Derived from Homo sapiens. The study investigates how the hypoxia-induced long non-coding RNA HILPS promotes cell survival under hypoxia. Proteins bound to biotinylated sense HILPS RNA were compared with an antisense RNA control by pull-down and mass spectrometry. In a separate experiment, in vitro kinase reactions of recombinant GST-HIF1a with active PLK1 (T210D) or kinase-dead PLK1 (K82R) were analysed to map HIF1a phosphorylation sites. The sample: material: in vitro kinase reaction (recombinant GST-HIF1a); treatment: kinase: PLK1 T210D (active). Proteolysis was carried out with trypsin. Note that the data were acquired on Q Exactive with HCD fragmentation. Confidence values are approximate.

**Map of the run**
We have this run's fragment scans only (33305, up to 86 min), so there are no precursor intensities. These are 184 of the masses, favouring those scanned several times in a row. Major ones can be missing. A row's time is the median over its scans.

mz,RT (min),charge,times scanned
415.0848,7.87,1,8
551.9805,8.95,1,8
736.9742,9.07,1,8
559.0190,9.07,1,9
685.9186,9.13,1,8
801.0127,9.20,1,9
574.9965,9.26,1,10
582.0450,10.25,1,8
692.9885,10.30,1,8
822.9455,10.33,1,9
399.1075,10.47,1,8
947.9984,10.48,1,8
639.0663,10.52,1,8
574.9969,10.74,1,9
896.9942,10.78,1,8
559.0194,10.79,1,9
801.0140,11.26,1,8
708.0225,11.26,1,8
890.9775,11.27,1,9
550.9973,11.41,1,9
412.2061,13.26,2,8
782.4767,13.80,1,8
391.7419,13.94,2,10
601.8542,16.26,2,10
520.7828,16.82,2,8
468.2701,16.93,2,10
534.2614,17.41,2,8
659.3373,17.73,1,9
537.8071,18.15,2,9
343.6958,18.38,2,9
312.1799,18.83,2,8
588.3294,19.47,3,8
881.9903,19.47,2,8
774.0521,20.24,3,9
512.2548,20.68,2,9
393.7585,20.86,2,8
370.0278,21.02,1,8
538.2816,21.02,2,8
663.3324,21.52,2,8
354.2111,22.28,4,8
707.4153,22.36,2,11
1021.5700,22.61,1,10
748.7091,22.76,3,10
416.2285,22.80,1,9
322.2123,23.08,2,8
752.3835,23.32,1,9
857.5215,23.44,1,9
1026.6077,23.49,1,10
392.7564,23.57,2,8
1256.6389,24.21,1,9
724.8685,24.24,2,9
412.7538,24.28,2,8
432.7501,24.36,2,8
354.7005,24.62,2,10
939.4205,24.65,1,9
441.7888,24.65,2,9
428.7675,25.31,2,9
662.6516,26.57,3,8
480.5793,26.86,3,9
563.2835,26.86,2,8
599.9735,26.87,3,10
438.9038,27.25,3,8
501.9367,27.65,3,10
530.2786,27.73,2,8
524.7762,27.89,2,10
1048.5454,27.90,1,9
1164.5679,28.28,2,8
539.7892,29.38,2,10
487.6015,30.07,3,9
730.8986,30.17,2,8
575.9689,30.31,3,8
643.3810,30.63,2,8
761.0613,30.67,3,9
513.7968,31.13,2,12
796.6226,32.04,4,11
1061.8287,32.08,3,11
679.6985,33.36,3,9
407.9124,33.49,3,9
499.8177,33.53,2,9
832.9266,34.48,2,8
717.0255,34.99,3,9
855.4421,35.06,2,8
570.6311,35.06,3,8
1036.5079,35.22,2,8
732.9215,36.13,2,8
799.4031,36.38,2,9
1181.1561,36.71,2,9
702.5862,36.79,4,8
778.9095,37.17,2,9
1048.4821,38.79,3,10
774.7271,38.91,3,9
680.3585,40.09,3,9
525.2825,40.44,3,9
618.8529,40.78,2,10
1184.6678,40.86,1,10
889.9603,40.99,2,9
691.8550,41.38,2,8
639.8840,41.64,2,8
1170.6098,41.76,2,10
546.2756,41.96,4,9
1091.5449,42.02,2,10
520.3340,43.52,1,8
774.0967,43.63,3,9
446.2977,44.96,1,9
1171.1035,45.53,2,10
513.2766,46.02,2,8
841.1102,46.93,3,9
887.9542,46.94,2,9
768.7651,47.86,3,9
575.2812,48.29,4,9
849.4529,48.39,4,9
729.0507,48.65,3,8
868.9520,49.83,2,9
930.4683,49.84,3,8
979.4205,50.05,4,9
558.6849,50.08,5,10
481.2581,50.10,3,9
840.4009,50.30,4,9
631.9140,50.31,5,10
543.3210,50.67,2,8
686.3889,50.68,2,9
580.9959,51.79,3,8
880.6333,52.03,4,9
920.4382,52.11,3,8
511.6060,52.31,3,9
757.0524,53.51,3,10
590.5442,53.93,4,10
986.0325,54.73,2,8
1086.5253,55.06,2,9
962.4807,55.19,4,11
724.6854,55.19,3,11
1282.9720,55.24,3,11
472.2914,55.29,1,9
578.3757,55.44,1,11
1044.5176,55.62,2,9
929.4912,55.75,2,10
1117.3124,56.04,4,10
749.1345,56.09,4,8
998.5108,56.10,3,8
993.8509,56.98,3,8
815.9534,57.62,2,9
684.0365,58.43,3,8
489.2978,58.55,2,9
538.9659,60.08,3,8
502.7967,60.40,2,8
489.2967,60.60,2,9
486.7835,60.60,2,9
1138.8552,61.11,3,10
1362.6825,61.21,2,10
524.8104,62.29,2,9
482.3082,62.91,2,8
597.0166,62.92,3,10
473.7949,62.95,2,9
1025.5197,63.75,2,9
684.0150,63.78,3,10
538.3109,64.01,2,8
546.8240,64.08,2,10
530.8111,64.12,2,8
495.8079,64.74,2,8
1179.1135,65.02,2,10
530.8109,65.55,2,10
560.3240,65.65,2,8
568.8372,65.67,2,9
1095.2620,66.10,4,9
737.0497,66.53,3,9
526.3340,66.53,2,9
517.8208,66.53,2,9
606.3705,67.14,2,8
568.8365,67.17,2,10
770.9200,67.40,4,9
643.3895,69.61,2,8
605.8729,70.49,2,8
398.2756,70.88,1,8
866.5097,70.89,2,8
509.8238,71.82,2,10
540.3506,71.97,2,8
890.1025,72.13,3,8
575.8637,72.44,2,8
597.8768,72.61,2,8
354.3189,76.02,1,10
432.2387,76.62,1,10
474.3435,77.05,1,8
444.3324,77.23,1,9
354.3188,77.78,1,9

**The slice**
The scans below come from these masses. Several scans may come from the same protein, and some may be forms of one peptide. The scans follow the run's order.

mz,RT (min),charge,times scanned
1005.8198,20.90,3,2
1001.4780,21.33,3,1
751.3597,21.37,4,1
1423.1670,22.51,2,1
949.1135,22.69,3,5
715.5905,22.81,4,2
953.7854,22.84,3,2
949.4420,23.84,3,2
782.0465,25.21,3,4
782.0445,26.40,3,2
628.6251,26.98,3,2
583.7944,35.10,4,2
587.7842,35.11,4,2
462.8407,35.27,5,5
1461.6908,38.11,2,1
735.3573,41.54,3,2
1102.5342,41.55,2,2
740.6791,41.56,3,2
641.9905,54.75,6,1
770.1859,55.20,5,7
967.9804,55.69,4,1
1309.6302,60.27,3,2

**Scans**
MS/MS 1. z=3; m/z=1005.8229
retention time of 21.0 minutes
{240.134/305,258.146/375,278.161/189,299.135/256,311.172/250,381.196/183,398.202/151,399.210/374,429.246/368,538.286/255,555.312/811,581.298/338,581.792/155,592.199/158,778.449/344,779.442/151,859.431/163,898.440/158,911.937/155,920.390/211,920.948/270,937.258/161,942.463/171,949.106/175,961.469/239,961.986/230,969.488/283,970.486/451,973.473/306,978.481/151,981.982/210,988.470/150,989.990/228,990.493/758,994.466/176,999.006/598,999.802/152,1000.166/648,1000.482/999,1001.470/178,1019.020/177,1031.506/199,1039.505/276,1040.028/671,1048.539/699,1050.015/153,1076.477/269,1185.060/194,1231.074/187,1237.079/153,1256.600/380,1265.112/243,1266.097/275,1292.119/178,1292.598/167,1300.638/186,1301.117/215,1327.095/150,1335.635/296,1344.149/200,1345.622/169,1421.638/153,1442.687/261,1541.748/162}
Top hit: unknown

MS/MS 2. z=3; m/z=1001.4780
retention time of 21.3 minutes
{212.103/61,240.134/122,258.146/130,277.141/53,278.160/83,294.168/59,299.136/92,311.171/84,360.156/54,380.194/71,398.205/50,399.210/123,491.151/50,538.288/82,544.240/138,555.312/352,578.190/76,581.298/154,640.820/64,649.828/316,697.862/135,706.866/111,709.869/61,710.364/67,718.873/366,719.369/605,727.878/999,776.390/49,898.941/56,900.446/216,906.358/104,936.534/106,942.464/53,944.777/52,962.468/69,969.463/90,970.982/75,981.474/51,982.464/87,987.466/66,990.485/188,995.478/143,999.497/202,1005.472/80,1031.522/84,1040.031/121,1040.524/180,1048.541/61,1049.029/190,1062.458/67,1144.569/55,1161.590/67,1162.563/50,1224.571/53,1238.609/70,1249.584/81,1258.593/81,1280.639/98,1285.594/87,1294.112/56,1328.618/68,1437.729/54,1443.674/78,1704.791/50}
Top hit: VASASAGSC[Carbamidomethyl]DVPSPFN[Deamidated]HRPGSHLDSHRR - 85%
From: Drebrin (DBN1, Q16643)
Ion assignments:
m/z 240.134: b_3-18
m/z 258.146: b_3
m/z 278.160: y_4^2
m/z 294.168: internal HR
m/z 311.171: b_4-18
m/z 360.156: internal PFN[Deamidated]
m/z 398.205: b_5-18
m/z 538.288: y_4-17
m/z 544.240: internal PSPFN[Deamidated]
m/z 555.312: y_4
m/z 581.298: y_10^2
m/z 718.873: y_12-18^2
m/z 719.369: y_12-17^2
m/z 727.878: y_12^2
m/z 776.390: y_13-18^2
m/z 898.941: y_15-17^2
m/z 906.358: b_10
m/z 942.464: y_16-17^2
m/z 944.777: y_26^3
m/z 990.485: y_8-17
m/z 995.478: precursor-18^3
m/z 999.497: y_17^2
m/z 1040.031: y_18-18^2
m/z 1040.524: y_18-17^2
m/z 1049.029: y_18^2
m/z 1144.569: y_10-17
m/z 1161.590: y_10
m/z 1249.584: y_22-18^2
m/z 1258.593: y_22^2
m/z 1285.594: y_23-17^2
m/z 1294.112: y_23^2
m/z 1328.618: y_24-18^2
m/z 1437.729: y_12-17
m/z 1443.674: y_27-17^2

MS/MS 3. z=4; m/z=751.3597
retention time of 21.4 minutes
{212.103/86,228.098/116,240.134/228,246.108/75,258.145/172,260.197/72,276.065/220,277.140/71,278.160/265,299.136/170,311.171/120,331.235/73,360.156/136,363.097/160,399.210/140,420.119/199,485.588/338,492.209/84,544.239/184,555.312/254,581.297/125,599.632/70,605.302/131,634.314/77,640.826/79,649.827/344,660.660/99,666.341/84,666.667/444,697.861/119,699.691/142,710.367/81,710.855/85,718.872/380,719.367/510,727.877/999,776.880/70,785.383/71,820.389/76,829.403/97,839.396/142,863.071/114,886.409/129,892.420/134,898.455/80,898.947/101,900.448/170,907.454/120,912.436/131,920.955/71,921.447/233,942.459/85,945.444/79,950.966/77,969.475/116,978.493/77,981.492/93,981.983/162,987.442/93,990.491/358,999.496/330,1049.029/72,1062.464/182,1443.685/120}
Same neutral mass as scan 2, at another charge and at about the same time. Recurring here: that scan's b_3, y_4, y_4^2, y_10^2, y_12^2, y_17^2 and y_18^2.
Top hit: VASASAGSC[Carbamidomethyl]DVPSPFN[Deamidated]HRPGSHLDSHRR - 85%
From: Drebrin (DBN1, Q16643)
Ion assignments:
m/z 228.098: internal SAS-18
m/z 240.134: b_3-18
m/z 246.108: internal SAS
m/z 258.145: b_3
m/z 276.065: internal C[Carbamidomethyl]D
m/z 278.160: y_4^2
m/z 311.171: b_4-18
m/z 360.156: internal PFN[Deamidated]
m/z 363.097: internal SC[Carbamidomethyl]D
m/z 420.119: internal GSC[Carbamidomethyl]D
m/z 485.588: y_12^3
m/z 544.239: internal PSPFN[Deamidated]
m/z 555.312: y_4
m/z 581.297: y_10^2
m/z 605.302: y_15^3
m/z 634.314: y_16^3
m/z 666.667: y_17^3
m/z 699.691: y_18^3
m/z 718.872: y_12-18^2
m/z 719.367: y_12-17^2
m/z 727.877: y_12^2
m/z 776.880: y_13-17^2
m/z 820.389: y_21^3
m/z 839.396: y_22^3
m/z 863.071: y_23^3
m/z 898.455: y_15-18^2
m/z 898.947: y_15-17^2
m/z 907.454: y_15^2
m/z 942.459: y_16-17^2
m/z 950.966: y_16^2
m/z 990.491: y_8-17
m/z 999.496: y_17^2
m/z 1049.029: y_18^2

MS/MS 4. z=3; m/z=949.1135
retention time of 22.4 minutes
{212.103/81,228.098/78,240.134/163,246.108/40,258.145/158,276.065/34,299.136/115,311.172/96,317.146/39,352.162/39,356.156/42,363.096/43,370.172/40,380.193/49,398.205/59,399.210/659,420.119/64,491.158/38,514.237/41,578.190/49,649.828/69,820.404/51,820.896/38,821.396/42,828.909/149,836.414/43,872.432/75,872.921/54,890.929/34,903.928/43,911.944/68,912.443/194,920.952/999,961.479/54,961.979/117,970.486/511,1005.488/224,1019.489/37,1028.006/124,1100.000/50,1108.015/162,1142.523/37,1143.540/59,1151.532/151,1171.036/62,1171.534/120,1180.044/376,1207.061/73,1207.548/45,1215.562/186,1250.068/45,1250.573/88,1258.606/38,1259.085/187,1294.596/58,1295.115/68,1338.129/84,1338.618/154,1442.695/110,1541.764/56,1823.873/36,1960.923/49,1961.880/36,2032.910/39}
Against scan 3, this peptide measures about 157.09 Da lighter. Shared peaks include that scan's b_3. Shifted by that mass, divided by the ion's charge: scan 3's y_15^2 to 828.909 (y_14^2 here), y_16^2 to 872.432 (y_15^2 here), y_17^2 to 920.952 (y_16^2 here), y_18^2 to 970.486 (y_17^2 here).
Top hit: VASASAGSC[Carbamidomethyl]DVPSPFNHRPGSHLDSHR - 99%
From: Drebrin (DBN1, Q16643)
Ion assignments:
m/z 228.098: internal SAS-18
m/z 240.134: b_3-18
m/z 246.108: internal SAS
m/z 258.145: b_3
m/z 276.065: internal C[Carbamidomethyl]D
m/z 311.172: b_4-18
m/z 317.146: internal ASAS
m/z 363.096: internal SC[Carbamidomethyl]D
m/z 398.205: b_5-18
m/z 399.210: y_3
m/z 420.119: internal GSC[Carbamidomethyl]D
m/z 514.237: y_4
m/z 649.828: y_11^2
m/z 820.404: y_14-17^2
m/z 828.909: y_14^2
m/z 872.432: y_15^2
m/z 911.944: y_16-18^2
m/z 912.443: y_16-17^2
m/z 920.952: y_16^2
m/z 961.479: y_17-18^2
m/z 961.979: y_17-17^2
m/z 970.486: y_17^2
m/z 1005.488: y_9
m/z 1019.489: y_18-17^2
m/z 1028.006: y_18^2
m/z 1108.015: y_19^2
m/z 1142.523: y_20-18^2
m/z 1151.532: y_20^2
m/z 1171.036: y_21-18^2
m/z 1171.534: y_21-17^2
m/z 1180.044: y_21^2
m/z 1215.562: y_22^2
m/z 1250.068: y_23-18^2
m/z 1250.573: y_23-17^2
m/z 1259.085: y_23^2
m/z 1294.596: y_24^2
m/z 1823.873: y_16-17

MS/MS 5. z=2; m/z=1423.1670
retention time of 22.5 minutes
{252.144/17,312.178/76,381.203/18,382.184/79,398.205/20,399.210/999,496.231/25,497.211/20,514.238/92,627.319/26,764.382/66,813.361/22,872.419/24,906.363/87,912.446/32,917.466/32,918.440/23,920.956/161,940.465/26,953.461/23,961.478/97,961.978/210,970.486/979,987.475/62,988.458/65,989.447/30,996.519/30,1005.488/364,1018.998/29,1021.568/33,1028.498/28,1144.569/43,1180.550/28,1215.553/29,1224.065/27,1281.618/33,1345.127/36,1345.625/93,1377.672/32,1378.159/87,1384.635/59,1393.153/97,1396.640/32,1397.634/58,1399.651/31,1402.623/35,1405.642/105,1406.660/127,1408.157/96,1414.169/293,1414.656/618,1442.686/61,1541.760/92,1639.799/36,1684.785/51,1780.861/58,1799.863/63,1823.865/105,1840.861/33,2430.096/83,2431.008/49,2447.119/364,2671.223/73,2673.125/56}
The same neutral mass as scan 4, in a different charge state and at about the same time. The peaks in common include that scan's y_3, y_4, y_9, y_15^2, y_16^2, y_17^2 and y_22^2.
Top hit: VASASAGSC[Carbamidomethyl]DVPSPFNHRPGSHLDSHR - 90%
From: Drebrin (DBN1, Q16643)
Ion assignments:
m/z 312.178: y_2
m/z 381.203: y_3-18
m/z 382.184: y_3-17
m/z 398.205: b_5-18
m/z 399.210: y_3
m/z 496.231: y_4-18
m/z 497.211: y_4-17
m/z 514.238: y_4
m/z 627.319: y_5
m/z 764.382: y_6
m/z 872.419: y_15^2
m/z 906.363: b_10
m/z 912.446: y_16-17^2
m/z 920.956: y_16^2
m/z 961.478: y_17-18^2
m/z 961.978: y_17-17^2
m/z 970.486: y_17^2
m/z 987.475: y_9-18
m/z 988.458: y_9-17
m/z 989.447: b_20-17^2
m/z 1005.488: y_9
m/z 1018.998: y_18-18^2
m/z 1144.569: y_10-17
m/z 1215.553: y_22^2
m/z 1224.065: b_24^2
m/z 1281.618: y_11-17
m/z 1414.169: precursor-18^2
m/z 1414.656: precursor-17^2
m/z 1541.760: y_13-18
m/z 1639.799: y_14-17
m/z 1823.865: y_16-17
m/z 1840.861: b_18
m/z 2430.096: y_22
m/z 2447.119: b_24
m/z 2671.223: b_26

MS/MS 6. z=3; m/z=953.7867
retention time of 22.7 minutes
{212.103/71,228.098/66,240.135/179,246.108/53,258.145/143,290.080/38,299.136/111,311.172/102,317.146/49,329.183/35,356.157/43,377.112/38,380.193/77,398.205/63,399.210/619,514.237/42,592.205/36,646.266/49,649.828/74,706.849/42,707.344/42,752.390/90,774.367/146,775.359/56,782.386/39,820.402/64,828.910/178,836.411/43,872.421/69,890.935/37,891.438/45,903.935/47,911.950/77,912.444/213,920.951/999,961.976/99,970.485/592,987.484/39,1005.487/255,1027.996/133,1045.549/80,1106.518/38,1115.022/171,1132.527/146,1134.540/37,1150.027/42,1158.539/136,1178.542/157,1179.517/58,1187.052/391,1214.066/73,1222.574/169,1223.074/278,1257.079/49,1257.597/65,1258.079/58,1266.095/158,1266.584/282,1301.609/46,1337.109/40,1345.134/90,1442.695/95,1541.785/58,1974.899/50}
Against scan 5, this peptide measures about 14.02 Da heavier. Recurring here: that scan's y_3, y_4, y_9, y_15^2, y_16^2 and y_17^2. Moved by the same mass, divided by the ion's charge: that scan's y_22^2 to 1222.574.
Top hit: VASASAGSC[Propionamide]DVPSPFNHRPGSHLDSHR - 90%
From: Drebrin (DBN1, Q16643)
Ion assignments:
m/z 228.098: internal SAS-18
m/z 240.135: b_3-18
m/z 246.108: internal SAS
m/z 258.145: b_3
m/z 290.080: internal C[Propionamide]D
m/z 311.172: b_4-18
m/z 317.146: internal ASAS
m/z 329.183: b_4
m/z 377.112: internal SC[Propionamide]D
m/z 398.205: b_5-18
m/z 399.210: y_3
m/z 514.237: y_4
m/z 649.828: y_11^2
m/z 706.849: y_12^2
m/z 820.402: y_14-17^2
m/z 828.910: y_14^2
m/z 872.421: y_15^2
m/z 911.950: y_16-18^2
m/z 912.444: y_16-17^2
m/z 920.951: y_16^2
m/z 961.976: y_17-17^2
m/z 970.485: y_17^2
m/z 987.484: y_9-18
m/z 1005.487: y_9
m/z 1027.996: y_18^2
m/z 1106.518: y_19-17^2
m/z 1115.022: y_19^2
m/z 1150.027: y_20-17^2
m/z 1158.539: y_20^2
m/z 1178.542: y_21-17^2
m/z 1187.052: y_21^2
m/z 1214.066: y_22-17^2
m/z 1222.574: y_22^2
m/z 1223.074: y_22^2 M+1
m/z 1257.079: y_23-18^2
m/z 1266.095: y_23^2
m/z 1301.609: y_24^2

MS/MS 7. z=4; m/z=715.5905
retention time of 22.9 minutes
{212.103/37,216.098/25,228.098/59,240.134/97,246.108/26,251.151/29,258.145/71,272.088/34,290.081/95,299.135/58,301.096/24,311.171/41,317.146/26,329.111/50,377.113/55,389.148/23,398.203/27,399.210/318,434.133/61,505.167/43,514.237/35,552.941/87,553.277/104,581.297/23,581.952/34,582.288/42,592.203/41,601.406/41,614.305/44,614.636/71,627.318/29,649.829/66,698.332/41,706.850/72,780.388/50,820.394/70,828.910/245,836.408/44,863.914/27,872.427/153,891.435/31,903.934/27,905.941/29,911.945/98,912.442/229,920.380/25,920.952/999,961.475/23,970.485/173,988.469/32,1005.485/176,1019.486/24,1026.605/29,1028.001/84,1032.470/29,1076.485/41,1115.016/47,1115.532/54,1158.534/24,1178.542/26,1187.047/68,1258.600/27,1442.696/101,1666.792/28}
The same neutral mass as scan 6, at another charge and at about the same time. Recurring here: scan 6's y_14^2, y_15^2, y_16^2, y_17^2, y_18^2, y_19^2, y_20^2 and y_21^2.
Top hit: VASASAGSC[Propionamide]DVPSPFNHRPGSHLDSHR - 90%
From: Drebrin (DBN1, Q16643)
Ion assignments:
m/z 216.098: internal SAG
m/z 228.098: internal SAS-18
m/z 240.134: b_3-18
m/z 246.108: internal SAS
m/z 251.151: internal HL
m/z 258.145: b_3
m/z 290.081: internal C[Propionamide]D
m/z 311.171: b_4-18
m/z 317.146: internal ASAS
m/z 377.113: internal SC[Propionamide]D
m/z 389.148: internal C[Propionamide]DV
m/z 398.203: b_5-18
m/z 399.210: y_3
m/z 434.133: internal GSC[Propionamide]D
m/z 514.237: y_4
m/z 552.941: y_14^3
m/z 553.277: y_14^3 M+1
m/z 581.297: y_10^2
m/z 581.952: y_15^3
m/z 582.288: y_15^3 M+1
m/z 614.305: y_16^3
m/z 614.636: y_16^3 M+1
m/z 627.318: y_5
m/z 649.829: y_11^2
m/z 698.332: y_12-17^2
m/z 706.850: y_12^2
m/z 780.388: y_13^2
m/z 820.394: y_14-17^2
m/z 828.910: y_14^2
m/z 863.914: y_15-17^2
m/z 872.427: y_15^2
m/z 911.945: y_16-18^2
m/z 912.442: y_16-17^2
m/z 920.380: b_10
m/z 920.952: y_16^2
m/z 961.475: y_17-18^2
m/z 970.485: y_17^2
m/z 988.469: y_9-17
m/z 1005.485: y_9
m/z 1019.486: y_18-17^2
m/z 1028.001: y_18^2
m/z 1115.016: y_19^2
m/z 1158.534: y_20^2
m/z 1178.542: y_21-17^2
m/z 1187.047: y_21^2

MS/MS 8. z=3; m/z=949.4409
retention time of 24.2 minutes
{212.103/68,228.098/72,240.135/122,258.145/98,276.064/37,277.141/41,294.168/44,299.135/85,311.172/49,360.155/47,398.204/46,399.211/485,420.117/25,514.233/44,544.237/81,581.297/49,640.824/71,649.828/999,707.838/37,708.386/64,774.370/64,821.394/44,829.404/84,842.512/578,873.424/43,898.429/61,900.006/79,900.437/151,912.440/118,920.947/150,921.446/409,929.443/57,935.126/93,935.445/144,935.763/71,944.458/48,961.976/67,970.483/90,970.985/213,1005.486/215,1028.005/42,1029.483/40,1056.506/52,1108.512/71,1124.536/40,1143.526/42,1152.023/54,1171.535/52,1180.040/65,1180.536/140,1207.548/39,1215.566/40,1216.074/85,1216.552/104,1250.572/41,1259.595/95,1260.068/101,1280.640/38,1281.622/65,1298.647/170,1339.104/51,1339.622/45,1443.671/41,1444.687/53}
Against scan 5, this peptide measures about 0.98 Da heavier. Shared peaks include that scan's y_3, y_4 and y_9. Shifted by that mass, divided by the ion's charge: that scan's y_16^2 to 921.446, y_17^2 to 970.985.
Top hit: VASASAGSC[Carbamidomethyl]DVPSPFN[Deamidated]HRPGSHLDSHR - 99%
From: Drebrin (DBN1, Q16643)
Ion assignments:
m/z 240.135: b_3-18
m/z 258.145: b_3
m/z 276.064: internal C[Carbamidomethyl]D
m/z 294.168: y_2-18
m/z 311.172: b_4-18
m/z 360.155: internal PFN[Deamidated]
m/z 398.204: b_5-18
m/z 399.211: y_3
m/z 420.117: internal GSC[Carbamidomethyl]D
m/z 514.233: y_4
m/z 581.297: y_10^2
m/z 640.824: y_11-18^2
m/z 649.828: y_11^2
m/z 829.404: y_14^2
m/z 912.440: y_16-18^2
m/z 921.446: y_16^2
m/z 961.976: y_17-18^2
m/z 970.985: y_17^2
m/z 1005.486: y_9
m/z 1108.512: y_19^2
m/z 1143.526: y_20-17^2
m/z 1152.023: y_20^2
m/z 1171.535: y_21-18^2
m/z 1180.536: y_21^2
m/z 1207.548: y_22-17^2
m/z 1215.566: b_24-18^2
m/z 1216.074: b_24-18^2 M+1
m/z 1250.572: y_23-18^2
m/z 1280.640: y_11-18
m/z 1281.622: y_11-17
m/z 1298.647: y_11

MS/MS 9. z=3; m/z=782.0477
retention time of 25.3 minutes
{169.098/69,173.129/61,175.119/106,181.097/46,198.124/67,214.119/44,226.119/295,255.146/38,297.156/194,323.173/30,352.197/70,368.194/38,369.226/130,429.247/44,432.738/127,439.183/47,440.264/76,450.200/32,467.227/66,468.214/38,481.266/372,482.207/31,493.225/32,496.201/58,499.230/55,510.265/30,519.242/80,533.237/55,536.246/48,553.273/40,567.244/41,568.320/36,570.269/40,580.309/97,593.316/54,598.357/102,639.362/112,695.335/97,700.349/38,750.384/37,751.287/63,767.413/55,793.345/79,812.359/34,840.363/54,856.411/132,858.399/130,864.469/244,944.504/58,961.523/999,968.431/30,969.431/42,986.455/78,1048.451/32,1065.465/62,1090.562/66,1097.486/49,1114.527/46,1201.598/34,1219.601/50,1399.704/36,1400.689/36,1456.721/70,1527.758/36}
Top hit: [Carbamidomethyl]-AAAPQAWAGPM[Oxidation]EEPPQAQAPPR - 25%; or [Carbamidomethyl]-AAAPQAW[Oxidation]AGPMEEPPQAQAPPR - 10%
From: Drebrin (DBN1, Q16643), if the peptide is right
Ion assignments (best match):
m/z 169.098: internal AP
m/z 175.119: y_1
m/z 198.124: internal PQ-28
m/z 226.119: internal PQ
m/z 255.146: y_2-17
m/z 297.156: internal APQ
m/z 323.173: internal PPQ
m/z 352.197: y_3-17
m/z 368.194: b_4
m/z 369.226: y_3
m/z 432.738: y_8^2
m/z 440.264: y_4
m/z 481.266: y_9^2
m/z 568.320: y_5
m/z 639.362: y_6
m/z 750.384: y_7-17
m/z 767.413: y_7
m/z 864.469: y_8
m/z 944.504: y_9-17
m/z 961.523: y_9
m/z 1090.562: y_10
m/z 1201.598: y_11-18
m/z 1219.601: y_11
m/z 1399.704: y_13-64
m/z 1456.721: y_14-64
m/z 1527.758: y_15-64

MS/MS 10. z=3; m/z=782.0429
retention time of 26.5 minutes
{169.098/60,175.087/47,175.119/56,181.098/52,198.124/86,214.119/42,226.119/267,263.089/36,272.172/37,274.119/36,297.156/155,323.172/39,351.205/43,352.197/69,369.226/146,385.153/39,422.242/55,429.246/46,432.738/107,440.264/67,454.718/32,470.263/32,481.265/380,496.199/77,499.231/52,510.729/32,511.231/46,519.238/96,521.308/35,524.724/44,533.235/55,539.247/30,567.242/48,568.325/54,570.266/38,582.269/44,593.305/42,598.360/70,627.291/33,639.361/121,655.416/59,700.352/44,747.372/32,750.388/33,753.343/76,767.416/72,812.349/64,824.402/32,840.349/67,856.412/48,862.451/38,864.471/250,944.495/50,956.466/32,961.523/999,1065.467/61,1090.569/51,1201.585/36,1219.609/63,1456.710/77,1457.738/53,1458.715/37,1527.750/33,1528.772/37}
Top hit: [Carbamidomethyl]-AAAPQAWAGPM[Oxidation]EEPPQAQAPPR - 25%
From: Drebrin (DBN1, Q16643), if the peptide is right
Ion assignments:
m/z 169.098: internal AP
m/z 175.119: y_1
m/z 198.124: internal PQ-28
m/z 226.119: internal PQ
m/z 272.172: y_2
m/z 297.156: internal APQ
m/z 323.172: internal PPQ
m/z 352.197: y_3-17
m/z 369.226: y_3
m/z 432.738: y_8^2
m/z 440.264: y_4
m/z 481.265: y_9^2
m/z 568.325: y_5
m/z 593.305: internal PPQAQA
m/z 639.361: y_6
m/z 750.388: y_7-17
m/z 767.416: y_7
m/z 824.402: b_8
m/z 864.471: y_8
m/z 944.495: y_9-17
m/z 961.523: y_9
m/z 1090.569: y_10
m/z 1219.609: y_11
m/z 1527.750: y_15-64

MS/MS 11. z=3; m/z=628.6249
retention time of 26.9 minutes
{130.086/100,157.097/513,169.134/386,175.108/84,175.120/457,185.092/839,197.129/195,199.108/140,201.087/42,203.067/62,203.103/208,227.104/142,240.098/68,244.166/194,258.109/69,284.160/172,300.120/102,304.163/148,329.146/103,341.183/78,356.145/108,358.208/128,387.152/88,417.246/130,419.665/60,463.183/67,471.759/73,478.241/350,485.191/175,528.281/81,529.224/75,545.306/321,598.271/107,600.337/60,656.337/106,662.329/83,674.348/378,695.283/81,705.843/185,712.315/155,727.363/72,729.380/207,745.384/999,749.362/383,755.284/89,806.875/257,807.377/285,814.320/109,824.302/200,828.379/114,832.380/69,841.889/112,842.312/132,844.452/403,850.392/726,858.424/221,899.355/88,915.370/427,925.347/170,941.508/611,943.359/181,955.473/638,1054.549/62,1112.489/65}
Top hit: unidentified

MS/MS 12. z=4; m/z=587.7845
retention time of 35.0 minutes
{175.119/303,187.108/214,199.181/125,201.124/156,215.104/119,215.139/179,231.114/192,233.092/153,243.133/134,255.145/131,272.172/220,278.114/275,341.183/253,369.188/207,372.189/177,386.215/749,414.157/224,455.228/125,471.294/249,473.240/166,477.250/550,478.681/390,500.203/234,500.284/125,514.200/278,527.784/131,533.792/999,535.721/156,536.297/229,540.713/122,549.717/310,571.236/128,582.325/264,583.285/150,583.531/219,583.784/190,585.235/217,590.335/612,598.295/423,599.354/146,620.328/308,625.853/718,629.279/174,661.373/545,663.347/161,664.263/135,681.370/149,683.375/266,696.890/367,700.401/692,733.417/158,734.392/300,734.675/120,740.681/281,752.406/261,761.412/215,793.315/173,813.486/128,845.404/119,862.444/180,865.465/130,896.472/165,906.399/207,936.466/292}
Top hit: KSESEVEEAAAIIAQRPDNPR with a calcium ion in place of two protons (+37.947 Da) (unlocalised) - 90%
From: Drebrin (DBN1, Q16643)
Ion assignments:
m/z 175.119: y_1
m/z 255.145: y_2-17
m/z 272.172: y_2
m/z 369.188: y_3-17
m/z 386.215: y_3
m/z 414.157: b_7^2
m/z 477.250: y_8^2
m/z 478.681: b_8^2
m/z 514.200: b_9^2
m/z 533.792: y_9^2
m/z 540.713: b_10-18^2
m/z 549.717: b_10^2
m/z 583.285: precursor-18^4
m/z 583.531: precursor-17^4
m/z 583.784: precursor-17^4 M+1
m/z 585.235: b_11^2
m/z 590.335: y_10^2
m/z 598.295: y_5
m/z 625.853: y_11^2
m/z 661.373: y_12^2
m/z 696.890: y_13^2
m/z 740.681: y_20^3
m/z 752.406: y_14-18^2
m/z 761.412: y_14^2
m/z 936.466: y_8-17

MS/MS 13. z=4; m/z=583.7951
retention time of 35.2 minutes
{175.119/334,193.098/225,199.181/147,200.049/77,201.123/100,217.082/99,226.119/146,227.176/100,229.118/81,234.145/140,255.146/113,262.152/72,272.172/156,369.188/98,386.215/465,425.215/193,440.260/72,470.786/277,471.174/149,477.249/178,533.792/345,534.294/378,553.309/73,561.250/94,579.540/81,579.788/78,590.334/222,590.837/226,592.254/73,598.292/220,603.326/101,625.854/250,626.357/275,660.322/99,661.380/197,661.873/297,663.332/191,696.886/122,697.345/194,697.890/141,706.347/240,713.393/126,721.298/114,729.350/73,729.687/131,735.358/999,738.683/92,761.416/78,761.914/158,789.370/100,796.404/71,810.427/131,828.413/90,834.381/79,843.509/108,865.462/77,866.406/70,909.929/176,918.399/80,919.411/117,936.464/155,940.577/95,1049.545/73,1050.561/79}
Relative to scan 12, the neutral mass is about 15.96 Da lighter. Shared peaks include scan 12's y_3, y_5, y_8^2, y_9^2, y_10^2, y_11^2, y_13^2 and y_14^2. Moved by the same mass, divided by the ion's charge: scan 12's y_20^3 to 735.358.
Top hit: KSESEVEEAAAIIAQRPDNPR with a sodium ion in place of a proton (+21.982 Da) (unlocalised) - 90%
From: Drebrin (DBN1, Q16643)
Ion assignments:
m/z 175.119: y_1
m/z 199.181: internal II-28
m/z 201.123: internal EV-28
m/z 217.082: internal SE
m/z 227.176: internal II
m/z 229.118: internal EV
m/z 255.146: y_2-17
m/z 272.172: y_2
m/z 369.188: y_3-17
m/z 386.215: y_3
m/z 477.249: y_8^2
m/z 533.792: y_9^2
m/z 534.294: y_9^2 M+1
m/z 561.250: b_5
m/z 579.540: precursor-17^4
m/z 579.788: precursor-17^4 M+1
m/z 590.334: y_10^2
m/z 590.837: y_10^2 M+1
m/z 598.292: y_5
m/z 625.854: y_11^2
m/z 626.357: y_11^2 M+1
m/z 660.322: b_6
m/z 663.332: y_18^3
m/z 696.886: y_13^2
m/z 706.347: y_19^3
m/z 735.358: y_20^3
m/z 761.416: y_14^2
m/z 828.413: y_15-17^2
m/z 936.464: y_8-17
m/z 1049.545: y_9-17

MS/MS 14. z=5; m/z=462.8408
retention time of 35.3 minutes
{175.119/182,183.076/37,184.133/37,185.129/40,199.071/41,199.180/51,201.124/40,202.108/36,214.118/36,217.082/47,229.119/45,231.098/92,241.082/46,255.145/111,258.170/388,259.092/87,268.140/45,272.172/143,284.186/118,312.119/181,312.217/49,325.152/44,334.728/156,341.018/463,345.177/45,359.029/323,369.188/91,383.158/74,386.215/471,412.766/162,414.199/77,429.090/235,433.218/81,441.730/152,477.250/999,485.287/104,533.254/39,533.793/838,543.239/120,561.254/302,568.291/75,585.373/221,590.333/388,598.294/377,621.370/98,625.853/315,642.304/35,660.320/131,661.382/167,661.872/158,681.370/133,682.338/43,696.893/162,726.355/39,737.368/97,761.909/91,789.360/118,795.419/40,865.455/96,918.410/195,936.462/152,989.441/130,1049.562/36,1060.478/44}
Relative to scan 13, this peptide measures about 21.98 Da lighter. Recurring here: that scan's y_2, y_3, y_5, y_8^2, y_9^2, y_10^2, y_11^2 and y_13^2.
Top hit: KSESEVEEAAAIIAQRPDNPR - 99%
From: Drebrin (DBN1, Q16643)
Ion assignments:
m/z 175.119: y_1
m/z 185.129: internal AI
m/z 199.071: internal SE-18
m/z 201.124: internal EV-28
m/z 214.118: internal AAA
m/z 217.082: internal SE
m/z 229.119: internal EV
m/z 231.098: internal EE-28
m/z 241.082: internal EE-18
m/z 255.145: y_2-17
m/z 259.092: internal EE
m/z 272.172: y_2
m/z 345.177: b_3
m/z 369.188: y_3-17
m/z 386.215: y_3
m/z 414.199: b_4-18
m/z 433.218: y_7-17^2
m/z 441.730: y_7^2
m/z 477.250: y_8^2
m/z 533.254: a_5
m/z 533.793: y_9^2
m/z 543.239: b_5-18
m/z 561.254: b_5
m/z 590.333: y_10^2
m/z 598.294: y_5
m/z 625.853: y_11^2
m/z 642.304: b_6-18
m/z 660.320: b_6
m/z 696.893: y_13^2
m/z 737.368: y_6-17
m/z 789.360: b_7
m/z 918.410: b_8
m/z 936.462: y_8-17
m/z 989.441: b_9
m/z 1060.478: b_10

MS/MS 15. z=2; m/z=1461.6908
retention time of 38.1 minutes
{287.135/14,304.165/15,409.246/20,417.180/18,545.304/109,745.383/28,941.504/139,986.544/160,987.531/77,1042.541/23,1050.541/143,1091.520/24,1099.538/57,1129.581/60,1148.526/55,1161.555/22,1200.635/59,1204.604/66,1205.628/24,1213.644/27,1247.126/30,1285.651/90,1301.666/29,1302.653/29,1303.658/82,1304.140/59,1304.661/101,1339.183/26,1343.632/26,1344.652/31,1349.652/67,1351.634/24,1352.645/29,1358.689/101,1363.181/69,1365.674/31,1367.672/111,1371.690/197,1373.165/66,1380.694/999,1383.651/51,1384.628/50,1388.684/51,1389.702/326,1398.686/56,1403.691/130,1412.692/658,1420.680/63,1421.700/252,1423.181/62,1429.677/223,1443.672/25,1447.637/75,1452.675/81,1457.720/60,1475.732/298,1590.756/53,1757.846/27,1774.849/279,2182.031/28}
Top hit: M[Oxidation]APTPIPTRS[Phospho]PSDSSTASTPVAEQIER - 95%
From: Drebrin (DBN1, Q16643)
Ion assignments:
m/z 287.135: y_2-17
m/z 304.165: y_2
m/z 409.246: internal PTPI
m/z 417.180: b_4
m/z 545.304: y_4
m/z 745.383: y_6
m/z 941.504: y_8
m/z 1042.541: y_9
m/z 1050.541: b_10-98
m/z 1099.538: y_21-98^2
m/z 1129.581: y_10
m/z 1148.526: b_10
m/z 1200.635: y_11
m/z 1204.604: y_23-98^2
m/z 1301.666: y_12
m/z 1303.658: y_25-98^2
m/z 1339.183: y_26-98^2
m/z 1343.632: y_25-18^2
m/z 1349.652: b_13-98
m/z 1352.645: y_25^2
m/z 1371.690: y_13-17
m/z 1388.684: y_13
m/z 1412.692: precursor-98^2
m/z 1429.677: precursor-64^2
m/z 1447.637: b_13
m/z 1452.675: precursor-18^2
m/z 1457.720: y_14-18
m/z 1475.732: y_14
m/z 1590.756: y_15
m/z 1774.849: y_17

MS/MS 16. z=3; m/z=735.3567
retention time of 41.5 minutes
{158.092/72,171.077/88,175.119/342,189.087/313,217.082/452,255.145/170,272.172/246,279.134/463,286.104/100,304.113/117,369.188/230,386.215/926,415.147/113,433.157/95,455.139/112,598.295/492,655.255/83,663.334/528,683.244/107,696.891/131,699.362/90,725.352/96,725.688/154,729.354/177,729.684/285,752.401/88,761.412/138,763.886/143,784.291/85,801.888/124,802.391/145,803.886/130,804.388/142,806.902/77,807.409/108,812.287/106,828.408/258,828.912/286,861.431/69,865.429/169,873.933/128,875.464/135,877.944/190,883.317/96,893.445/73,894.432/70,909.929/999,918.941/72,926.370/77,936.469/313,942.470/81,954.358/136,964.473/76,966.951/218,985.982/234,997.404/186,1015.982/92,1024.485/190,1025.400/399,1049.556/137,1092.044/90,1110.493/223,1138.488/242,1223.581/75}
Against scan 13, the neutral mass is about 128.10 Da lighter. The peaks in common include that scan's y_1, y_2, y_3, y_5, y_13^2, y_14^2 and y_18^3. Moved by the same mass: scan 13's b_5 to 433.157 (b_4 here).
Top hit: SESEVEEAAAIIAQRPDNPR, carrying a sodium ion in place of a proton (+21.982 Da) at an undetermined site - 90%
From: Drebrin (DBN1, Q16643)
Ion assignments:
m/z 158.092: y_1-17
m/z 175.119: y_1
m/z 189.087: a_2
m/z 217.082: b_2
m/z 255.145: y_2-17
m/z 272.172: y_2
m/z 286.104: b_3-18
m/z 304.113: b_3
m/z 369.188: y_3-17
m/z 386.215: y_3
m/z 415.147: b_4-18
m/z 433.157: b_4
m/z 598.295: y_5
m/z 655.255: a_6
m/z 663.334: y_18^3
m/z 683.244: b_6
m/z 696.891: y_13^2
m/z 729.354: precursor-18^3
m/z 729.684: precursor-17^3
m/z 752.401: y_14-18^2
m/z 761.412: y_14^2
m/z 803.886: b_15^2
m/z 804.388: b_15^2 M+1
m/z 812.287: b_7
m/z 828.408: y_15-17^2
m/z 828.912: y_15-17^2 M+1
m/z 865.429: y_7-17
m/z 877.944: y_16-17^2
m/z 909.929: b_17^2
m/z 926.370: a_9
m/z 936.469: y_8-17
m/z 942.470: y_17-17^2
m/z 954.358: b_9
m/z 966.951: b_18^2
m/z 985.982: y_18-17^2
m/z 997.404: a_10
m/z 1025.400: b_10
m/z 1049.556: y_9-17
m/z 1110.493: a_11
m/z 1138.488: b_11

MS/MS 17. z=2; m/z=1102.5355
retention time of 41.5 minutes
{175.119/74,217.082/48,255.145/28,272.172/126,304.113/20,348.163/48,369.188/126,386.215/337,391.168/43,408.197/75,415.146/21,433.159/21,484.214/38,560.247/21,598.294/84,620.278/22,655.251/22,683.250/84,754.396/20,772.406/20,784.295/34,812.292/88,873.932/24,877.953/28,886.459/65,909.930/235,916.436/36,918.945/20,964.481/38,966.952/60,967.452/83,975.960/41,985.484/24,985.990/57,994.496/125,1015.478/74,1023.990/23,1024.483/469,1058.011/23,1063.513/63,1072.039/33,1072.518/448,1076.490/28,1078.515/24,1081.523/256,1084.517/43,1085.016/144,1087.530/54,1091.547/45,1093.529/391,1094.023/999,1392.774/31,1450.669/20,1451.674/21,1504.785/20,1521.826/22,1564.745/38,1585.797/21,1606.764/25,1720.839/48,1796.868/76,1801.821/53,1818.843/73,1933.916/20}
The same neutral mass as scan 16, in a different charge state and at about the same time. Recurring here: scan 16's b_6, b_7, b_17^2, b_18^2, y_1, y_2, y_3 and y_5.
Top hit: SESEVEEAAAIIAQRPDNPR + a sodium ion in place of a proton (+21.982 Da) (site open) - 90%
From: Drebrin (DBN1, Q16643)
Ion assignments:
m/z 175.119: y_1
m/z 217.082: b_2
m/z 255.145: y_2-17
m/z 272.172: y_2
m/z 304.113: b_3
m/z 369.188: y_3-17
m/z 386.215: y_3
m/z 415.146: b_4-18
m/z 433.159: b_4
m/z 484.214: y_4-17
m/z 598.294: y_5
m/z 655.251: a_6
m/z 683.250: b_6
m/z 754.396: y_6
m/z 784.295: a_7
m/z 812.292: b_7
m/z 886.459: y_16^2
m/z 909.930: b_17^2
m/z 966.952: b_18^2
m/z 967.452: b_18^2 M+1
m/z 985.484: y_18-18^2
m/z 985.990: y_18-17^2
m/z 994.496: y_18^2
m/z 1015.478: b_19^2
m/z 1093.529: precursor-18^2
m/z 1094.023: precursor-17^2
m/z 1392.774: y_13
m/z 1450.669: b_14
m/z 1451.674: b_14 M+1
m/z 1504.785: y_14-17
m/z 1521.826: y_14
m/z 1606.764: b_15
m/z 1801.821: b_17-17
m/z 1818.843: b_17

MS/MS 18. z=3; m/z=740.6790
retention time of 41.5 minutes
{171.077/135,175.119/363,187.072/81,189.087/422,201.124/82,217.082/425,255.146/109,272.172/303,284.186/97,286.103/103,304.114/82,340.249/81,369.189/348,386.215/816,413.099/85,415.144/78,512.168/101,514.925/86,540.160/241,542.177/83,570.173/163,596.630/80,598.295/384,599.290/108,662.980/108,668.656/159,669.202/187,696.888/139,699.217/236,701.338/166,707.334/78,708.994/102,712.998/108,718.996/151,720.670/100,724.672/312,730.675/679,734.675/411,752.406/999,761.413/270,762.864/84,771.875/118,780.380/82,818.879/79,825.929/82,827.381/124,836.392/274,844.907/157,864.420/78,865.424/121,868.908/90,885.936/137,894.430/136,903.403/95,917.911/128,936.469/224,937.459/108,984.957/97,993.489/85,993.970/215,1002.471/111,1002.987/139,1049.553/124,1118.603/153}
Compared with scan 12, this peptide measures about 128.09 Da lighter. Shared peaks include that scan's y_1, y_2, y_3, y_5, y_13^2 and y_14^2.
Top hit: SESEVEEAAAIIAQRPDNPR, carrying a calcium ion in place of two protons (+37.947 Da) at an undetermined site - 90%
From: Drebrin (DBN1, Q16643)
Ion assignments:
m/z 175.119: y_1
m/z 189.087: a_2
m/z 217.082: b_2
m/z 255.146: y_2-17
m/z 272.172: y_2
m/z 286.103: b_3-18
m/z 304.114: b_3
m/z 369.189: y_3-17
m/z 386.215: y_3
m/z 415.144: b_4-18
m/z 598.295: y_5
m/z 668.656: y_18^3
m/z 696.888: y_13^2
m/z 699.217: b_6
m/z 734.675: precursor-18^3
m/z 752.406: y_14-18^2
m/z 761.413: y_14^2
m/z 836.392: y_15-17^2
m/z 844.907: y_15^2
m/z 865.424: y_7-17
m/z 917.911: b_17^2
m/z 936.469: y_8-17
m/z 993.970: y_18-17^2
m/z 1002.471: y_18^2
m/z 1049.553: y_9-17

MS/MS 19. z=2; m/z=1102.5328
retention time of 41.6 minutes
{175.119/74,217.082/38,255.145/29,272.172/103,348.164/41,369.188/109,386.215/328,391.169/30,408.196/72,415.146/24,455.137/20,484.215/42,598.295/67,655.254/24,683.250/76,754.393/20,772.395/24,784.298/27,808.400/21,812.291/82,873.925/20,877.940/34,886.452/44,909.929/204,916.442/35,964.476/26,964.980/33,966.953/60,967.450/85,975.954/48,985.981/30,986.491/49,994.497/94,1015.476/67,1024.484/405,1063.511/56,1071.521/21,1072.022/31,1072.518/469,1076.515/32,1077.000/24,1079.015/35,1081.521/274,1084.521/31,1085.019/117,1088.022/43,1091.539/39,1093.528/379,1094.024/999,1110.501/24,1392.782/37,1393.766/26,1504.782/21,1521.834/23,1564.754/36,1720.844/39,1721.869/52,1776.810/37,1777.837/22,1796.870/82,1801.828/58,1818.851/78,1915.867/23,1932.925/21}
Top hit: SESEVEEAAAIIAQRPDNPR with a sodium ion in place of a proton (+21.982 Da); the site is not settled - 40%
From: Drebrin (DBN1, Q16643), if the peptide is right
Ion assignments:
m/z 175.119: y_1
m/z 217.082: b_2
m/z 255.145: y_2-17
m/z 272.172: y_2
m/z 369.188: y_3-17
m/z 386.215: y_3
m/z 455.137: b_4
m/z 484.215: y_4-17
m/z 598.295: y_5
m/z 655.254: a_6
m/z 683.250: b_6
m/z 754.393: y_6
m/z 784.298: a_7
m/z 812.291: b_7
m/z 909.929: b_17^2
m/z 966.953: b_18^2
m/z 967.450: b_18^2 M+1
m/z 985.981: y_18-17^2
m/z 986.491: y_18-17^2 M+1
m/z 994.497: y_18^2
m/z 1015.476: b_19^2
m/z 1093.528: precursor-18^2
m/z 1094.024: precursor-17^2
m/z 1392.782: y_13
m/z 1504.782: y_14-17
m/z 1801.828: b_17-17
m/z 1818.851: b_17
m/z 1915.867: b_18-17

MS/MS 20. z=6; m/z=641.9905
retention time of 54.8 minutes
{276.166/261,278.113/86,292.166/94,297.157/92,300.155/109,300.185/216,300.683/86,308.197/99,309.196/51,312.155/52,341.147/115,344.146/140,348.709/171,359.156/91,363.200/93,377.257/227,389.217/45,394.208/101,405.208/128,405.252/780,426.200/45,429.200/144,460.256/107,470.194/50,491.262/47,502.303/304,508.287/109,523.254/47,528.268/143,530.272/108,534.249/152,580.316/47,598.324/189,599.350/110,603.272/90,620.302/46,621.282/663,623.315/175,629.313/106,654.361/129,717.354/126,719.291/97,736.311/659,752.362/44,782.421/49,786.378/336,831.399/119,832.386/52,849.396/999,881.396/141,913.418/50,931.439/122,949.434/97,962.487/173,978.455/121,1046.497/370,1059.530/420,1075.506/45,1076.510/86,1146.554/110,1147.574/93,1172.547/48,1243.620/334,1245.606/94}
Top hit: ALDEVTSSQPPPLPPPPPPAQETQEPSPILDSEETR - 90%
From: Drebrin (DBN1, Q16643)
Ion assignments:
m/z 276.166: y_2
m/z 292.166: internal PPP
m/z 297.157: internal PAQ
m/z 300.155: b_3
m/z 308.197: internal PPL
m/z 341.147: internal QET-18
m/z 344.146: internal DEV
m/z 359.156: internal QET
m/z 363.200: internal PPPA
m/z 389.217: internal PPPP
m/z 394.208: internal PPAQ
m/z 405.208: y_3
m/z 405.252: internal PPPL
m/z 426.200: internal PAQE
m/z 429.200: b_4
m/z 460.256: internal PPPPA
m/z 491.262: internal PPPAQ
m/z 502.303: internal PPPLP
m/z 523.254: internal PPAQE
m/z 528.268: b_5
m/z 530.272: y_9^2
m/z 534.249: y_4
m/z 603.272: y_5-18
m/z 620.302: internal PPPAQE
m/z 621.282: y_5
m/z 629.313: b_6
m/z 719.291: y_6-17
m/z 736.311: y_6
m/z 849.396: y_7
m/z 913.418: b_9-18
m/z 931.439: b_9
m/z 962.487: y_8
m/z 1059.530: y_9
m/z 1146.554: y_10
m/z 1243.620: y_11

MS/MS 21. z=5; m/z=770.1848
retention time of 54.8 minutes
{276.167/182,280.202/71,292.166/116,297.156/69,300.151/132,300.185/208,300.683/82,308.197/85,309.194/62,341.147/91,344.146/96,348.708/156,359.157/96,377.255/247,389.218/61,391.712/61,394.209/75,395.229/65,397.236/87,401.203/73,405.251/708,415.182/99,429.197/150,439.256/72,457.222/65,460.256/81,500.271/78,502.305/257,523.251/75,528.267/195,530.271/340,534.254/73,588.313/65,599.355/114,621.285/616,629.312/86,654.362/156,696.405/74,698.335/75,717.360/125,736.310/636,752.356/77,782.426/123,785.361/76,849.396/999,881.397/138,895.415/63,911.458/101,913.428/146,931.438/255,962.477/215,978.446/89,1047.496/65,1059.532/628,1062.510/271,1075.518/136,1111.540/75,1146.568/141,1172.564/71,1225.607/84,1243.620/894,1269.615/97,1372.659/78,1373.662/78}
Same neutral mass as scan 20, at another charge and at about the same time. Shared peaks include that scan's y_5, y_6, y_7, y_8, y_9, y_9^2, y_10 and y_11.
Top hit: ALDEVTSSQPPPLPPPPPPAQETQEPSPILDSEETR - 90%
From: Drebrin (DBN1, Q16643)
Ion assignments:
m/z 276.167: y_2
m/z 292.166: internal PPP
m/z 297.156: internal PAQ
m/z 308.197: internal PPL
m/z 341.147: internal QET-18
m/z 344.146: internal DEV
m/z 359.157: internal QET
m/z 389.218: internal PPPP
m/z 394.209: internal PPAQ
m/z 395.229: internal PSPI
m/z 401.203: a_4
m/z 405.251: internal PPPL
m/z 429.197: b_4
m/z 439.256: internal PILD
m/z 460.256: internal PPPPA
m/z 500.271: a_5
m/z 502.305: internal PPPLP
m/z 523.251: internal PPAQE
m/z 528.267: b_5
m/z 530.271: y_9^2
m/z 534.254: y_4
m/z 588.313: internal PPPPAQ
m/z 599.355: internal PPPLPP
m/z 621.285: y_5
m/z 629.312: b_6
m/z 698.335: b_7-18
m/z 736.310: y_6
m/z 785.361: b_8-18
m/z 849.396: y_7
m/z 913.428: b_9-18
m/z 931.438: b_9
m/z 962.477: y_8
m/z 1059.532: y_9
m/z 1062.510: y_19^2
m/z 1146.568: y_10
m/z 1225.607: y_11-18
m/z 1243.620: y_11
m/z 1372.659: y_12
m/z 1373.662: y_12 M+1

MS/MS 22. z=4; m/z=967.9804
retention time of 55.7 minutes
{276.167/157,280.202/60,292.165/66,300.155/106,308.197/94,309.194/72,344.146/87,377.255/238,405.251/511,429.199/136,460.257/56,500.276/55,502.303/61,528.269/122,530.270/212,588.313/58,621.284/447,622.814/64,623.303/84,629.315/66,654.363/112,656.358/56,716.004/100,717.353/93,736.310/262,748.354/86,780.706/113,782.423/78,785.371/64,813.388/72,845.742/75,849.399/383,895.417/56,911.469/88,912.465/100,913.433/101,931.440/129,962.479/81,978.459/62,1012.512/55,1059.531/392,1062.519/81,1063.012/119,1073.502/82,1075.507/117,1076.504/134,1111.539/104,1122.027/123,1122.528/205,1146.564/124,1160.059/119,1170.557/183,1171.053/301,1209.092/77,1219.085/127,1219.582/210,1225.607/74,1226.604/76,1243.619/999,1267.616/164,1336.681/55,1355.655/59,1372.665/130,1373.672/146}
Compared with scan 20, this peptide measures about 21.99 Da heavier. Shared peaks include that scan's y_5, y_6, y_7, y_8, y_9, y_9^2, y_10 and y_11.
Top hit: ALDEVTSSQPPPLPPPPPPAQETQEPSPILDSEETR and a sodium ion in place of a proton (+21.982 Da), position not fixed by the fragments - 90%
From: Drebrin (DBN1, Q16643)
Ion assignments:
m/z 276.167: y_2
m/z 292.165: internal PPP
m/z 300.155: b_3
m/z 308.197: internal PPL
m/z 344.146: internal DEV
m/z 405.251: internal PPPL
m/z 429.199: b_4
m/z 460.257: internal PPPPA
m/z 500.276: a_5
m/z 502.303: internal PPPLP
m/z 528.269: b_5
m/z 530.270: y_9^2
m/z 588.313: internal PPPPAQ
m/z 621.284: y_5
m/z 629.315: b_6
m/z 736.310: y_6
m/z 785.371: b_8-18
m/z 849.399: y_7
m/z 913.433: b_9-18
m/z 931.440: b_9
m/z 962.479: y_8
m/z 1059.531: y_9
m/z 1073.502: y_19^2
m/z 1122.027: y_20^2
m/z 1122.528: y_20^2 M+1
m/z 1146.564: y_10
m/z 1170.557: y_21^2
m/z 1171.053: y_21^2 M+1
m/z 1219.085: y_22^2
m/z 1219.582: y_22^2 M+1
m/z 1225.607: y_11-18
m/z 1226.604: y_11-17
m/z 1243.619: y_11
m/z 1267.616: y_23^2
m/z 1372.665: y_12
m/z 1373.672: y_12 M+1

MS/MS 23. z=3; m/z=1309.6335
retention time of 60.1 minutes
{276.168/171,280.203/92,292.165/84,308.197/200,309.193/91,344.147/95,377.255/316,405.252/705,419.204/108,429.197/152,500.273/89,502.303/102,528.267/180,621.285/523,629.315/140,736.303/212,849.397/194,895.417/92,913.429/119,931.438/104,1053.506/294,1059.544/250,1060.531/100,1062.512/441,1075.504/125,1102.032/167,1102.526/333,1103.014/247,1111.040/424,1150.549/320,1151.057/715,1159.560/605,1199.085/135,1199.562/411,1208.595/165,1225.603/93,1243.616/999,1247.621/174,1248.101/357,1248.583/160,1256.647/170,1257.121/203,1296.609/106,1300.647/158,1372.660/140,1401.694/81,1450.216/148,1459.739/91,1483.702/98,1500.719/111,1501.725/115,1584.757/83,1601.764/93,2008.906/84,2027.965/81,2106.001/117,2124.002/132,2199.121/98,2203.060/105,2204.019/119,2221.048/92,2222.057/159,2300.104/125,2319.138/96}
Top hit: not identified

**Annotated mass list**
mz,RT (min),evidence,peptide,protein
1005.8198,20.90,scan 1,unlabelled,-
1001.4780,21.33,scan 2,VASASAGSC[Carbamidomethyl]DVPSPFN[Deamidated]HRPGSHLDSHRR,DBN1
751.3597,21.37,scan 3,VASASAGSC[Carbamidomethyl]DVPSPFN[Deamidated]HRPGSHLDSHRR,DBN1
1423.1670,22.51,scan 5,VASASAGSC[Carbamidomethyl]DVPSPFNHRPGSHLDSHR,DBN1
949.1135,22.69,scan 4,VASASAGSC[Carbamidomethyl]DVPSPFNHRPGSHLDSHR,DBN1
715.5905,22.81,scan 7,VASASAGSC[Propionamide]DVPSPFNHRPGSHLDSHR,DBN1
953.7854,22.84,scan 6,VASASAGSC[Propionamide]DVPSPFNHRPGSHLDSHR,DBN1
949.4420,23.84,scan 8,VASASAGSC[Carbamidomethyl]DVPSPFN[Deamidated]HRPGSHLDSHR,DBN1
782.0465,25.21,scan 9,[Carbamidomethyl]-AAAPQAWAGPM[Oxidation]EEPPQAQAPPR (only a guess),"DBN1, if the peptide is right"
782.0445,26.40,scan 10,[Carbamidomethyl]-AAAPQAWAGPM[Oxidation]EEPPQAQAPPR (only a guess),"DBN1, if the peptide is right"
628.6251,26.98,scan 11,unlabelled,-
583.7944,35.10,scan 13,KSESEVEEAAAIIAQRPDNPR with a sodium ion in place of a proton (+21.982 Da) (unlocalised),DBN1
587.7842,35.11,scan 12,KSESEVEEAAAIIAQRPDNPR with a calcium ion in place of two protons (+37.947 Da); the site is not settled,DBN1
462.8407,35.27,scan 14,KSESEVEEAAAIIAQRPDNPR,DBN1
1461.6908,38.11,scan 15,M[Oxidation]APTPIPTRS[Phospho]PSDSSTASTPVAEQIER,DBN1
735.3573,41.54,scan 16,SESEVEEAAAIIAQRPDNPR + a sodium ion in place of a proton (+21.982 Da) (site open),DBN1
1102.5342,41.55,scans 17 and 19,SESEVEEAAAIIAQRPDNPR + a sodium ion in place of a proton (+21.982 Da) (site open),DBN1
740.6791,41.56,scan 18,"SESEVEEAAAIIAQRPDNPR and a calcium ion in place of two protons (+37.947 Da), position not fixed by the fragments",DBN1
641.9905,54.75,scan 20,ALDEVTSSQPPPLPPPPPPAQETQEPSPILDSEETR,DBN1
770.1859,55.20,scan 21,ALDEVTSSQPPPLPPPPPPAQETQEPSPILDSEETR,DBN1
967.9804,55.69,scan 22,"ALDEVTSSQPPPLPPPPPPAQETQEPSPILDSEETR, carrying a sodium ion in place of a proton (+21.982 Da) at an undetermined site",DBN1
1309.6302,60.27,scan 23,unlabelled,-

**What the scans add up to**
- Scans 2, 3, 4, 5, 6, 7, 8, 12, 13, 14, 15, 16, 17, 18, 20, 21 and 22: 6 peptides of Drebrin (DBN1, Q16643). These scans cover residues 271-291 and 300-390 of its 649 residues. Scans 9, 10 and 19 may belong here too.